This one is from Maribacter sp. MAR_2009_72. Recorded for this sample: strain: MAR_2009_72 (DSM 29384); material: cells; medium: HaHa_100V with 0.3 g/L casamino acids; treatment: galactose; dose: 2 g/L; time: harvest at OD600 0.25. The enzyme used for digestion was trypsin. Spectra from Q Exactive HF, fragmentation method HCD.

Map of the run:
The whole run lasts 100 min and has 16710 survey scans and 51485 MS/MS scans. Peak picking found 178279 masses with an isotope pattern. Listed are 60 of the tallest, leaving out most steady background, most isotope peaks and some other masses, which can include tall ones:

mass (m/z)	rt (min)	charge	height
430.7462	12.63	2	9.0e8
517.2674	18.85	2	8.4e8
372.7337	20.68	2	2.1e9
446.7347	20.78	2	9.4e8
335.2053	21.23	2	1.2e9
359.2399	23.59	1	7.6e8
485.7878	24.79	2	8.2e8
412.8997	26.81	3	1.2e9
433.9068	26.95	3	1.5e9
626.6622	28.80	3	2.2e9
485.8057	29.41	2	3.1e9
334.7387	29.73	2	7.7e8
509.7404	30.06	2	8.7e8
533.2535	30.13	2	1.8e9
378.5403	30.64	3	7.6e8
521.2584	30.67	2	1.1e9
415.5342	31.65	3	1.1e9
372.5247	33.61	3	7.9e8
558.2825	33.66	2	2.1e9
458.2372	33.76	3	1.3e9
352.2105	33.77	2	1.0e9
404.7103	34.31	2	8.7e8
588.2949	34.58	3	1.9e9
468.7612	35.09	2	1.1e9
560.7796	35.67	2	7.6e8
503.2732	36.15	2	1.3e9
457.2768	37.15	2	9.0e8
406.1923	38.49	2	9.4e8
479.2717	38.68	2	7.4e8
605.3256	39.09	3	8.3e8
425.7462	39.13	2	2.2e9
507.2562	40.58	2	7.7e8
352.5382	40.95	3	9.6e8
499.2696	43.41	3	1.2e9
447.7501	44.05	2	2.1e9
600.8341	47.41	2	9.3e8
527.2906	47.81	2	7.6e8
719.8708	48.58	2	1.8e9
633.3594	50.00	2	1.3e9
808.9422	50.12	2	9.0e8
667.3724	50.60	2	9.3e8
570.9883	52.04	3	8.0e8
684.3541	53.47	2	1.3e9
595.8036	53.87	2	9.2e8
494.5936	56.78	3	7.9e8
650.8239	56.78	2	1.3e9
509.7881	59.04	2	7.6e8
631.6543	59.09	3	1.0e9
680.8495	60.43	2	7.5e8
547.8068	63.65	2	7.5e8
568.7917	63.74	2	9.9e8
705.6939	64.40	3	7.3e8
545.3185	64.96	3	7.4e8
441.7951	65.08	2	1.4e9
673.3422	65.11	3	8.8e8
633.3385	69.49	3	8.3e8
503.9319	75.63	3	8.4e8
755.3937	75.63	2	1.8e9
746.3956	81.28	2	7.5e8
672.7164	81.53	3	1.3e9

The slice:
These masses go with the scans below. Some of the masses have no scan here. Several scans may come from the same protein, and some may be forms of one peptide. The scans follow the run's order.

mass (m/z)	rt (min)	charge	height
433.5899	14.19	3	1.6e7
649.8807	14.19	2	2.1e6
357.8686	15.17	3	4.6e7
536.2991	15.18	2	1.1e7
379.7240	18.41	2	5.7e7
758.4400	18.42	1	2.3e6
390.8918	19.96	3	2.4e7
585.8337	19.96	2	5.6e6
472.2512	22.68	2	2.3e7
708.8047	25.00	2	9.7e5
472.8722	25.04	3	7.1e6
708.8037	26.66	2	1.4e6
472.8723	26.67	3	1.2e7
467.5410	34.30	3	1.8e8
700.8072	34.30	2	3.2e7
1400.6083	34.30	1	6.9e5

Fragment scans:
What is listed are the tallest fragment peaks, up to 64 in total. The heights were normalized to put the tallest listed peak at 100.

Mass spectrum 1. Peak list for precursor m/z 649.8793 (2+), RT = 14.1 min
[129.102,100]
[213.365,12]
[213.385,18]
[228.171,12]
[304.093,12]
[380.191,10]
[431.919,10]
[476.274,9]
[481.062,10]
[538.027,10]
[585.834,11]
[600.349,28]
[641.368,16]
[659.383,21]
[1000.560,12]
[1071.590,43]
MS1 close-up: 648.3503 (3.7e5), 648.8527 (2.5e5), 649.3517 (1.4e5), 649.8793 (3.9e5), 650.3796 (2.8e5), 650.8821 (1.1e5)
Candidate: VKANNIELNRK
Est. probability: 90%
Source protein: Large ribosomal subunit protein bL20 (rplT, A0A1H4PXF9, Maribacter dokdonensis)
Annotated peaks:
| m/z | ion |
|---|---|
| 129.10 | y1-H2O |
| 228.17 | b2 |
| 600.35 | y10++ |
| 641.37 | precursor-NH3++ |
| 659.38 | y5 |
| 1000.56 | y8 |
| 1071.59 | y9 |

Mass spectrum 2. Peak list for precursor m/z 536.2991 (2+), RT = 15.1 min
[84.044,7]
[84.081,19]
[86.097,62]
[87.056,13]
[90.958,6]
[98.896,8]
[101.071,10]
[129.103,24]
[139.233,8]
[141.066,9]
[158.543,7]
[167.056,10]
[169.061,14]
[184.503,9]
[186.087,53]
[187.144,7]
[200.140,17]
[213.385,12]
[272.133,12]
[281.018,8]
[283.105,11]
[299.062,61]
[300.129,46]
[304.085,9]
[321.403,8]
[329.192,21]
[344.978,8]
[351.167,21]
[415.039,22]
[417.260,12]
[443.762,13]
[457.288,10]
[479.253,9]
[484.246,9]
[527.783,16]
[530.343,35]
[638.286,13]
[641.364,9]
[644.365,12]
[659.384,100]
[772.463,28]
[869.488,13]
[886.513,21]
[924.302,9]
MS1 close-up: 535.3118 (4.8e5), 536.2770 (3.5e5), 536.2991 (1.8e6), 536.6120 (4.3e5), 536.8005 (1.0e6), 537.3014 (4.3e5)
Candidate: ANNIELNRK
Est. probability: 99%
Source protein: Large ribosomal subunit protein bL20 (rplT, A0A1H4PXF9, Maribacter dokdonensis)
Annotated peaks:
| m/z | ion |
|---|---|
| 84.04 | immonium E-H2O |
| 84.08 | immonium K-NH3 |
| 86.10 | immonium L/I |
| 87.06 | immonium N |
| 129.10 | y1-H2O |
| 169.06 | b2-NH3 |
| 186.09 | b2 |
| 272.13 | a3 |
| 283.11 | b3-NH3 |
| 300.13 | b3 |
| 417.26 | y3 |
| 443.76 | y7++ |
| 527.78 | precursor-NH3++ |
| 530.34 | y4 |
| 641.36 | y5-H2O |
| 659.38 | y5 |
| 772.46 | y6 |
| 869.49 | y7-NH3 |
| 886.51 | y7 |

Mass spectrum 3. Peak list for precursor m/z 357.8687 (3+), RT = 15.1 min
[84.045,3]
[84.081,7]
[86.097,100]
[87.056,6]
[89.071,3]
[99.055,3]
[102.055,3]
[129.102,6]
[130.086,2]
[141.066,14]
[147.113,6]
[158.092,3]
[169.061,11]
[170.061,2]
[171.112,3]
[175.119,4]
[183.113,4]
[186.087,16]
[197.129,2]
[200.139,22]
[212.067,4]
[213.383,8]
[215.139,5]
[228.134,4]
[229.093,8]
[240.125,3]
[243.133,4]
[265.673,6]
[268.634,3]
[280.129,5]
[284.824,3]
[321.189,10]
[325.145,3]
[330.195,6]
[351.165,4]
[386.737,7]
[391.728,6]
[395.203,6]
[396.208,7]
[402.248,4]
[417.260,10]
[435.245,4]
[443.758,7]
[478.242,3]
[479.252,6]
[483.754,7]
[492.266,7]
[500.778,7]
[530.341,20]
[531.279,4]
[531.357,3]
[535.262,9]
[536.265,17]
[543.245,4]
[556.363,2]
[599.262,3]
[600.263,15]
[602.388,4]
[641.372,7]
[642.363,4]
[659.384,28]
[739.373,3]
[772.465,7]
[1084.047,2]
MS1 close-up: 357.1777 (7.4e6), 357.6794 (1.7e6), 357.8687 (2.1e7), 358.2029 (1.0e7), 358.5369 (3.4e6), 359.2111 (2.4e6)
Same neutral mass as scan 2, at another charge and at about the same time. Recurring here: that scan's b2, y3, y4, y5, y6 and y7++.
Candidate: ANNIELNRK
Est. probability: 99%
Source protein: Large ribosomal subunit protein bL20 (rplT, A0A1H4PXF9, Maribacter dokdonensis)
Annotated peaks:
| m/z | ion |
|---|---|
| 84.05 | immonium E-H2O |
| 84.08 | immonium K-NH3 |
| 86.10 | immonium L/I |
| 87.06 | immonium N |
| 102.06 | immonium E |
| 129.10 | y1-H2O |
| 130.09 | y1-NH3 |
| 147.11 | y1 |
| 158.09 | a2 |
| 169.06 | b2-NH3 |
| 186.09 | b2 |
| 200.14 | internal NI-CO |
| 215.14 | internal IE-CO |
| 228.13 | internal NI |
| 229.09 | internal NN |
| 243.13 | internal IE |
| 265.67 | y4++ |
| 321.19 | y5-H2O++ |
| 330.20 | y5++ |
| 386.74 | y6++ |
| 395.20 | b4-H2O |
| 417.26 | y3 |
| 435.25 | y7-NH3++ |
| 443.76 | y7++ |
| 492.27 | y8-NH3++ |
| 500.78 | y8++ |
| 530.34 | y4 |
| 641.37 | y5-H2O |
| 642.36 | y5-NH3 |
| 659.38 | y5 |
| 772.47 | y6 |

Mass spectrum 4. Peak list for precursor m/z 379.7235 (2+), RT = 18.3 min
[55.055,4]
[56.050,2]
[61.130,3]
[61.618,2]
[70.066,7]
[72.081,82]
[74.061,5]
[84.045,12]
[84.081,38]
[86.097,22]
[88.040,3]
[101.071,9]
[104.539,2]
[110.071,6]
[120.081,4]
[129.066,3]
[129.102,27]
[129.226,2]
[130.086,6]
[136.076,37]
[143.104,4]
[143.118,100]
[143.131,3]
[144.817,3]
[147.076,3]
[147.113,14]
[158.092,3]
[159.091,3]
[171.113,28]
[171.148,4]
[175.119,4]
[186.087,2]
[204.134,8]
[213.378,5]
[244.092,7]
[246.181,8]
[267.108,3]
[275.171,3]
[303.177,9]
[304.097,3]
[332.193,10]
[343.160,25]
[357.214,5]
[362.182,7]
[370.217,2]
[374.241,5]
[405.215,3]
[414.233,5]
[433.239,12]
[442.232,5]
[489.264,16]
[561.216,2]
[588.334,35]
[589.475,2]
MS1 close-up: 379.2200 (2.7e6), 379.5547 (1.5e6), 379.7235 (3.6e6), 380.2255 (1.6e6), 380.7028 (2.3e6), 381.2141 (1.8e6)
Candidate: AVVDQVK
Est. probability: 98%
Source protein: Large ribosomal subunit protein bL20 (rplT, A0A1H4PXF9, Maribacter dokdonensis)
Annotated peaks:
| m/z | ion |
|---|---|
| 72.08 | immonium V |
| 84.05 | immonium Q-NH3 |
| 84.08 | immonium K-NH3 |
| 88.04 | immonium D |
| 101.07 | immonium Q |
| 129.10 | y1-H2O |
| 130.09 | y1-NH3 |
| 143.12 | a2 |
| 147.11 | y1 |
| 171.11 | b2 |
| 244.09 | internal DQ |
| 246.18 | y2 |
| 343.16 | internal VDQ |
| 357.21 | y3-NH3 |
| 374.24 | y3 |
| 442.23 | internal VVDQ |
| 489.26 | y4 |
| 588.33 | y5 |

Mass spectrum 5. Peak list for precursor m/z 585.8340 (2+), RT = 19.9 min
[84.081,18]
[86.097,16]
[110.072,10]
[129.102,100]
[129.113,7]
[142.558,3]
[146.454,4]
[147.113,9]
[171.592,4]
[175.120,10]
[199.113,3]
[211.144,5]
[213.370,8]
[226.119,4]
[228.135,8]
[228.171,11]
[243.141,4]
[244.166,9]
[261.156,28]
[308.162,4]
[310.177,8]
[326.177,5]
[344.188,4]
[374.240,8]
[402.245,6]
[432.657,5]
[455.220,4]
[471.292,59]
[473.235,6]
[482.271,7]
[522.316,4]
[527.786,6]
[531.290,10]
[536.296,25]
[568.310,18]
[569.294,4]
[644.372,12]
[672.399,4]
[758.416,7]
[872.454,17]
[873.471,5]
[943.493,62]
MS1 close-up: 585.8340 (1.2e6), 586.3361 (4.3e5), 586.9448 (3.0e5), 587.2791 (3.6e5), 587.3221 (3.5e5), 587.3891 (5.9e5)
Relative to scan 1, the neutral mass is about 128.09 Da lighter. The peaks in common include that scan's b2. Shifted by that mass, divided by the ion's charge: scan 1's y5 to 531.29 (y4 here), y8 to 872.45 (y7 here), y9 to 943.49 (y8 here), y10++ to 536.30 (y9++ here).
Candidate: VKANNIELNR
Est. probability: 99%
Source protein: Large ribosomal subunit protein bL20 (rplT, A0A1H4PXF9, Maribacter dokdonensis)
Annotated peaks:
| m/z | ion |
|---|---|
| 84.08 | immonium K-NH3 |
| 86.10 | immonium L/I |
| 129.11 | immonium R |
| 175.12 | y1 |
| 211.14 | b2-NH3 |
| 228.17 | b2 |
| 402.25 | y3 |
| 527.79 | y9-NH3++ |
| 531.29 | y4 |
| 536.30 | y9++ |
| 644.37 | y5 |
| 758.42 | y6 |
| 872.45 | y7 |
| 943.49 | y8 |

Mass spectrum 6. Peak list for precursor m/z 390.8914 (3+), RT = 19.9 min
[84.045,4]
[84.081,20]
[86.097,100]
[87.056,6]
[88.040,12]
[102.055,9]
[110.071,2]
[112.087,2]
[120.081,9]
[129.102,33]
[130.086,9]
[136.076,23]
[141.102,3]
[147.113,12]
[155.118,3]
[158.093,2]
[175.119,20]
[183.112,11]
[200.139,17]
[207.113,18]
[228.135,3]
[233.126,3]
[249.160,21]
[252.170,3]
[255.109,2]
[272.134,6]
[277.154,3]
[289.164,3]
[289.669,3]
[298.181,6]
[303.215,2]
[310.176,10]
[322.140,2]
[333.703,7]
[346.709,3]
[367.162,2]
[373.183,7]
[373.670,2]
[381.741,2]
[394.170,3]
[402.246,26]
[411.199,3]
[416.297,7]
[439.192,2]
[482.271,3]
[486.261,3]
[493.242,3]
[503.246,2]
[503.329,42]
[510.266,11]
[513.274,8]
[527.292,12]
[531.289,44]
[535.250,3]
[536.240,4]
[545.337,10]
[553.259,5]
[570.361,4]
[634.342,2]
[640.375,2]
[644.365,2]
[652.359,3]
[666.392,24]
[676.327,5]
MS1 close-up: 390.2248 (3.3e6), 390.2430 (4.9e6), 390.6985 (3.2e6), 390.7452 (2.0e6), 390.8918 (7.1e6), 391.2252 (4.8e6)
The same neutral mass as scan 5, in a different charge state and at about the same time. The peaks in common include scan 5's y1, y3, y4 and y5.
Candidate: VKANNIELNR
Est. probability: 99%
Source protein: Large ribosomal subunit protein bL20 (rplT, A0A1H4PXF9, Maribacter dokdonensis)
Annotated peaks:
| m/z | ion |
|---|---|
| 84.05 | immonium E-H2O |
| 84.08 | immonium K-NH3 |
| 86.10 | immonium L/I |
| 87.06 | immonium N |
| 102.06 | immonium E |
| 112.09 | immonium R-NH3 |
| 141.10 | b3-H2O++ |
| 158.09 | y1-NH3 |
| 175.12 | y1 |
| 272.13 | y2-NH3 |
| 289.16 | y2 |
| 402.25 | y3 |
| 510.27 | b5-NH3 |
| 513.27 | y4-H2O |
| 527.29 | b5 |
| 531.29 | y4 |
| 640.38 | b6 |
| 644.37 | y5 |

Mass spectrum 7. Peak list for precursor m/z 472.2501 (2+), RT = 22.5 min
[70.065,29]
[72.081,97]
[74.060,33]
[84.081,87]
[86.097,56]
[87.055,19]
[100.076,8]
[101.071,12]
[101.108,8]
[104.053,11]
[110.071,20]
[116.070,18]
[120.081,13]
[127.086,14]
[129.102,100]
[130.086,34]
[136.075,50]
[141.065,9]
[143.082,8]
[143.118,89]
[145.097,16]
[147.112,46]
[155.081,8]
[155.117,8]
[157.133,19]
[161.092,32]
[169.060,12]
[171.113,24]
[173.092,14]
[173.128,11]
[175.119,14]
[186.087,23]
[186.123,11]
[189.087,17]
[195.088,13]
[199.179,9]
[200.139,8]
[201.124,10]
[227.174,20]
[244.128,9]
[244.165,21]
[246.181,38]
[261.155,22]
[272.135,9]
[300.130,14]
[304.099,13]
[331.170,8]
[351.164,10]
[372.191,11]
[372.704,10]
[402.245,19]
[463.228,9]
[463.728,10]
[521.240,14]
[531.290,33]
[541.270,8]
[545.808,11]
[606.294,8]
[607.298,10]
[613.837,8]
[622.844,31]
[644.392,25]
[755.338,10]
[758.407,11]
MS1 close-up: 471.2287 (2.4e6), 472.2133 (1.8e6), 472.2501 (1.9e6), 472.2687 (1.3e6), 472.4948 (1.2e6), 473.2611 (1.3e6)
Compared with scan 2, the neutral mass is about 128.10 Da lighter. Shared peaks include scan 2's b2 and b3. Moved by the same mass: scan 2's y4 to 402.25 (y3 here), y5 to 531.29 (y4 here), y7 to 758.41 (y6 here).
Candidate: ANNIELNR
Est. probability: 90%
Source protein: Large ribosomal subunit protein bL20 (rplT, A0A1H4PXF9, Maribacter dokdonensis)
Annotated peaks:
| m/z | ion |
|---|---|
| 86.10 | immonium L/I |
| 87.06 | immonium N |
| 169.06 | b2-NH3 |
| 175.12 | y1 |
| 186.09 | b2 |
| 272.14 | a3 |
| 300.13 | b3 |
| 402.25 | y3 |
| 531.29 | y4 |
| 758.41 | y6 |

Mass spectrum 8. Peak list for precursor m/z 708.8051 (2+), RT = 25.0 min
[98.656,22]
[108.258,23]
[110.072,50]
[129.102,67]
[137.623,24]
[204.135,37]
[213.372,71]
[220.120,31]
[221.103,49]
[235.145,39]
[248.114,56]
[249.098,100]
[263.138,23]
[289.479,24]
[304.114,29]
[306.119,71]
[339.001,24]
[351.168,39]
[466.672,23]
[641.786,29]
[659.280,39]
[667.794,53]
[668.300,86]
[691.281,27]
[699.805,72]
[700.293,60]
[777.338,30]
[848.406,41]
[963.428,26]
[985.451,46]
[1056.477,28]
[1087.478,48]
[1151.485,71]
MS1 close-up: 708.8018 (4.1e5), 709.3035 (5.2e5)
Candidate: QHGMSYSQFM[+15.9949]GK
Est. probability: 90%
Source protein: Large ribosomal subunit protein bL20 (rplT, A0A1H4PXF9, Maribacter dokdonensis)
Annotated peaks:
| m/z | ion |
|---|---|
| 110.07 | immonium H |
| 129.10 | y1-H2O |
| 204.14 | y2 |
| 248.11 | b2-H2O |
| 249.10 | b2-NH3 |
| 306.12 | b3-NH3 |
| 351.17 | y3 |
| 699.81 | precursor-H2O++ |
| 700.29 | precursor-NH3++ |
| 963.43 | y8 |
| 1151.49 | y10 |

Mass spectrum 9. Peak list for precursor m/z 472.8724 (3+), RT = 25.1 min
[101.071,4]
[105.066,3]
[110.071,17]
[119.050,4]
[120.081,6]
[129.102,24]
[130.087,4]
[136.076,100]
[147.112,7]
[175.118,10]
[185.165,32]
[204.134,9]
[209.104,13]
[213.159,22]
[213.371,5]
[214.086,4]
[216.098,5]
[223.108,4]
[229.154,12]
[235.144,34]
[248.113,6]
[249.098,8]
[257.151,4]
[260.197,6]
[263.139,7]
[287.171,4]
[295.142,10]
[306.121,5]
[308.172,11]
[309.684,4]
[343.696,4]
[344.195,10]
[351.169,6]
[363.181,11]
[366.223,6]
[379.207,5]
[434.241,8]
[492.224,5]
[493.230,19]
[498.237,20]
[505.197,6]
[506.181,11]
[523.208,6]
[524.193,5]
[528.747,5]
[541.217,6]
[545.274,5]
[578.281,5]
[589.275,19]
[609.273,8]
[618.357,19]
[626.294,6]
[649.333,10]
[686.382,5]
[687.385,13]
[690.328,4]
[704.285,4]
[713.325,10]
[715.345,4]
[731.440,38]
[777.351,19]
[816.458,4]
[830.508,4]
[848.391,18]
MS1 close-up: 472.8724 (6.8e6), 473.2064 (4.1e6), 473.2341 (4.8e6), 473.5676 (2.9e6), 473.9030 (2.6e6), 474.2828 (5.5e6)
Candidate: QHGMSYSQFM[+15.9949]GK
Est. probability: 99%
Source protein: Large ribosomal subunit protein bL20 (rplT, A0A1H4PXF9, Maribacter dokdonensis)
Annotated peaks:
| m/z | ion |
|---|---|
| 101.07 | a1 |
| 110.07 | immonium H |
| 120.08 | immonium F |
| 129.10 | y1-H2O |
| 130.09 | y1-NH3 |
| 136.08 | immonium Y |
| 147.11 | y1 |
| 204.13 | y2 |
| 248.11 | b2-H2O |
| 249.10 | b2-NH3 |
| 287.17 | y3-CH4SO |
| 306.12 | b3-NH3 |
| 351.17 | y3 |
| 434.24 | y4-CH4SO |
| 498.24 | y4 |
| 523.21 | b5-H2O |
| 524.19 | b5-NH3 |
| 541.22 | b5 |
| 609.27 | y5-NH3 |
| 626.29 | y5 |
| 649.33 | y6-CH4SO |
| 704.29 | b6 |
| 713.33 | y6 |
Probable co-eluting peptide: YVVAHASTPEGMR (3+), giving y1 175.12, b2 263.14, y3 363.18, y4 492.22, y5 589.28, y7 777.35, y8 848.39

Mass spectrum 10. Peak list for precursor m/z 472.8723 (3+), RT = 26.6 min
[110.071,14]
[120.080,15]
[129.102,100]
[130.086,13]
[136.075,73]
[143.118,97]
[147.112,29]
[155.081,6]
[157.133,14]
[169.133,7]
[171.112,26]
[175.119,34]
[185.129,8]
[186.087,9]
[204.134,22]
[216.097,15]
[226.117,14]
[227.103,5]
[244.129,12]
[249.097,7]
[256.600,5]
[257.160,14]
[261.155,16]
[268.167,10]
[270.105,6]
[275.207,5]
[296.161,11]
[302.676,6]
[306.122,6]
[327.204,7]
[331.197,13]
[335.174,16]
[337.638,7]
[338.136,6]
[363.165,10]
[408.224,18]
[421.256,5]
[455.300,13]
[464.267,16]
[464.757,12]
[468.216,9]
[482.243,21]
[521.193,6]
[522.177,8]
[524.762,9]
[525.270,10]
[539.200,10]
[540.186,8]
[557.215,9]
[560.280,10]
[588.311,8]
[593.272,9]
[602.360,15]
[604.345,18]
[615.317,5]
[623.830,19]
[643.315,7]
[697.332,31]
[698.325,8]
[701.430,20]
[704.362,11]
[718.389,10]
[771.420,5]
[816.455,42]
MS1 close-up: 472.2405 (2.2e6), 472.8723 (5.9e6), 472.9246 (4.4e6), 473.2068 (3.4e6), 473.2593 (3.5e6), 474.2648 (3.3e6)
Candidate: QHGM[+15.9949]SYSQFMGK
Est. probability: 99%
Source protein: Large ribosomal subunit protein bL20 (rplT, A0A1H4PXF9, Maribacter dokdonensis)
Annotated peaks:
| m/z | ion |
|---|---|
| 110.07 | immonium H |
| 120.08 | immonium F |
| 129.10 | y1-H2O |
| 130.09 | y1-NH3 |
| 136.08 | immonium Y |
| 147.11 | y1 |
| 204.13 | y2 |
| 249.10 | b2-NH3 |
| 270.11 | b5-H2O++ |
| 306.12 | b3-NH3 |
| 335.17 | y3 |
| 338.14 | internal SYS |
| 363.17 | internal SQF |
| 482.24 | y4 |
| 539.20 | b5-H2O |
| 540.19 | b5-NH3 |
| 557.22 | b5 |
| 593.27 | y5-NH3 |
| 697.33 | y6 |

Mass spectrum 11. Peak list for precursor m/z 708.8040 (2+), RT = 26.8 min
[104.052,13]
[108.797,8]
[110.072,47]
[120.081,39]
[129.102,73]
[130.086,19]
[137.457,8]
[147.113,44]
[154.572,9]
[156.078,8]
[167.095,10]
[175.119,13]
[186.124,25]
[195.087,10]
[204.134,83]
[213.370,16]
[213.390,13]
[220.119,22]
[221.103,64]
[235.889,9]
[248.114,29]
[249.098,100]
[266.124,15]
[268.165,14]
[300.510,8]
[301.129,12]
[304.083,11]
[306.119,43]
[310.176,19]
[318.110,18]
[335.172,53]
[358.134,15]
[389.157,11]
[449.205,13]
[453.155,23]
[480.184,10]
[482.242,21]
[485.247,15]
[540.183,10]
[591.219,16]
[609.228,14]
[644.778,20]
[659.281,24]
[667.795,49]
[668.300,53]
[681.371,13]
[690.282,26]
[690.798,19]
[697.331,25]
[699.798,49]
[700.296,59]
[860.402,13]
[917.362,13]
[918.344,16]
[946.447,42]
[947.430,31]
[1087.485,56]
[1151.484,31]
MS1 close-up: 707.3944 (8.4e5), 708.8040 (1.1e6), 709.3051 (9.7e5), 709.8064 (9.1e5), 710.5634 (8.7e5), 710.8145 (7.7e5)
The same neutral mass as scan 10, in a different charge state and at about the same time. Recurring here: that scan's y1, y2, y3, y4 and y6.
Candidate: QHGM[+15.9949]SYSQFMGK
Est. probability: 99%
Source protein: Large ribosomal subunit protein bL20 (rplT, A0A1H4PXF9, Maribacter dokdonensis)
Annotated peaks:
| m/z | ion |
|---|---|
| 104.05 | immonium M |
| 110.07 | immonium H |
| 120.08 | immonium F |
| 129.10 | y1-H2O |
| 130.09 | y1-NH3 |
| 147.11 | y1 |
| 186.12 | y2-H2O |
| 195.09 | internal HG |
| 204.13 | y2 |
| 248.11 | b2-H2O |
| 249.10 | b2-NH3 |
| 266.12 | b2 |
| 306.12 | b3-NH3 |
| 335.17 | y3 |
| 453.16 | b4-NH3 |
| 482.24 | y4 |
| 540.18 | b5-NH3 |
| 644.78 | y11++ |
| 697.33 | y6 |
| 699.80 | precursor-H2O++ |
| 700.30 | precursor-NH3++ |
| 860.40 | y7 |
| 917.36 | b8-H2O |
| 918.34 | b8-NH3 |
| 947.43 | y8 |
| 1087.49 | y10-CH4SO |
| 1151.48 | y10 |

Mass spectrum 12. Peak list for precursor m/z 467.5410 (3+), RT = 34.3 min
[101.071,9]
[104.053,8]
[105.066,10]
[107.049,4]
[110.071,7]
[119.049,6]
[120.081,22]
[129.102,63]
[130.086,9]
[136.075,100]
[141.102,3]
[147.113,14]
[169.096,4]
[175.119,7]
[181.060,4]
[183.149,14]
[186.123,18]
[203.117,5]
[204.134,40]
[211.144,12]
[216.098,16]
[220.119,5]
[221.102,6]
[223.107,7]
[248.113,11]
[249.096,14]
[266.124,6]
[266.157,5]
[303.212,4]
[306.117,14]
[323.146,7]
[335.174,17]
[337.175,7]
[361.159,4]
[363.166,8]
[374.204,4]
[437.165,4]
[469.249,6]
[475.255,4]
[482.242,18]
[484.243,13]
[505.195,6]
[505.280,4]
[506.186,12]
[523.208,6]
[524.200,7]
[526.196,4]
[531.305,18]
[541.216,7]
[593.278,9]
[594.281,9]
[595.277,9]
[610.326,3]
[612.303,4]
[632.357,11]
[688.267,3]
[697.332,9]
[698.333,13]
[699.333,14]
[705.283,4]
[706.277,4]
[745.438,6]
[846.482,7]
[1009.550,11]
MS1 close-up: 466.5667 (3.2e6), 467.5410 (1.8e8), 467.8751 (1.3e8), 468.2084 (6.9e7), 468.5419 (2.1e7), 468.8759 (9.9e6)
Compared with scan 11, this peptide measures about 15.99 Da lighter. The peaks in common include that scan's b2, y1, y2, y3, y4 and y6.
Candidate: QHGMSYSQFMGK
Est. probability: 99%
Source protein: Large ribosomal subunit protein bL20 (rplT, A0A1H4PXF9, Maribacter dokdonensis)
Annotated peaks:
| m/z | ion |
|---|---|
| 101.07 | a1 |
| 104.05 | immonium M |
| 110.07 | immonium H |
| 120.08 | immonium F |
| 129.10 | y1-H2O |
| 130.09 | y1-NH3 |
| 136.08 | immonium Y |
| 147.11 | y1 |
| 186.12 | y2-H2O |
| 204.13 | y2 |
| 216.10 | internal SQ |
| 248.11 | b2-H2O |
| 249.10 | b2-NH3 |
| 266.12 | b2 |
| 306.12 | b3-NH3 |
| 323.15 | b3 |
| 335.17 | y3 |
| 363.17 | internal SQF |
| 482.24 | y4 |
| 523.21 | b5-H2O |
| 541.22 | b5 |
| 593.28 | y5-NH3 |
| 697.33 | y6 |

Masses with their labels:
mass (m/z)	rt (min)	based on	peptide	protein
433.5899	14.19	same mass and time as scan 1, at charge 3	VKANNIELNRK	rplT
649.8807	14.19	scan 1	VKANNIELNRK	rplT
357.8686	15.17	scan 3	ANNIELNRK	rplT
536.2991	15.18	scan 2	ANNIELNRK	rplT
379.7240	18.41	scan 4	AVVDQVK	rplT
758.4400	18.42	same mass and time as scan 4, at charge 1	AVVDQVK	rplT
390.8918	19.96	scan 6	VKANNIELNR	rplT
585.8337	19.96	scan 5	VKANNIELNR	rplT
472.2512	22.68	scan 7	ANNIELNR	rplT
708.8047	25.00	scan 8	QHGMSYSQFM[+15.9949]GK	rplT
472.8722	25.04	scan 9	QHGMSYSQFM[+15.9949]GK	rplT
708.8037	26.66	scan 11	QHGM[+15.9949]SYSQFMGK	rplT
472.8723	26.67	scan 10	QHGM[+15.9949]SYSQFMGK	rplT
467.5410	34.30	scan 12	QHGMSYSQFMGK	rplT
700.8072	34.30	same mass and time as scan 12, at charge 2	QHGMSYSQFMGK	rplT
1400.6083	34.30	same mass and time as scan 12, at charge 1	QHGMSYSQFMGK	rplT

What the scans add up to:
- Scans 1, 2, 3, 4, 5, 6, 7, 8, 9, 10, 11 and 12: 6 peptides of Large ribosomal subunit protein bL20 (rplT, A0A1H4PXF9, Maribacter dokdonensis). These scans cover residues 71-93 and 108-114 of its 114 residues.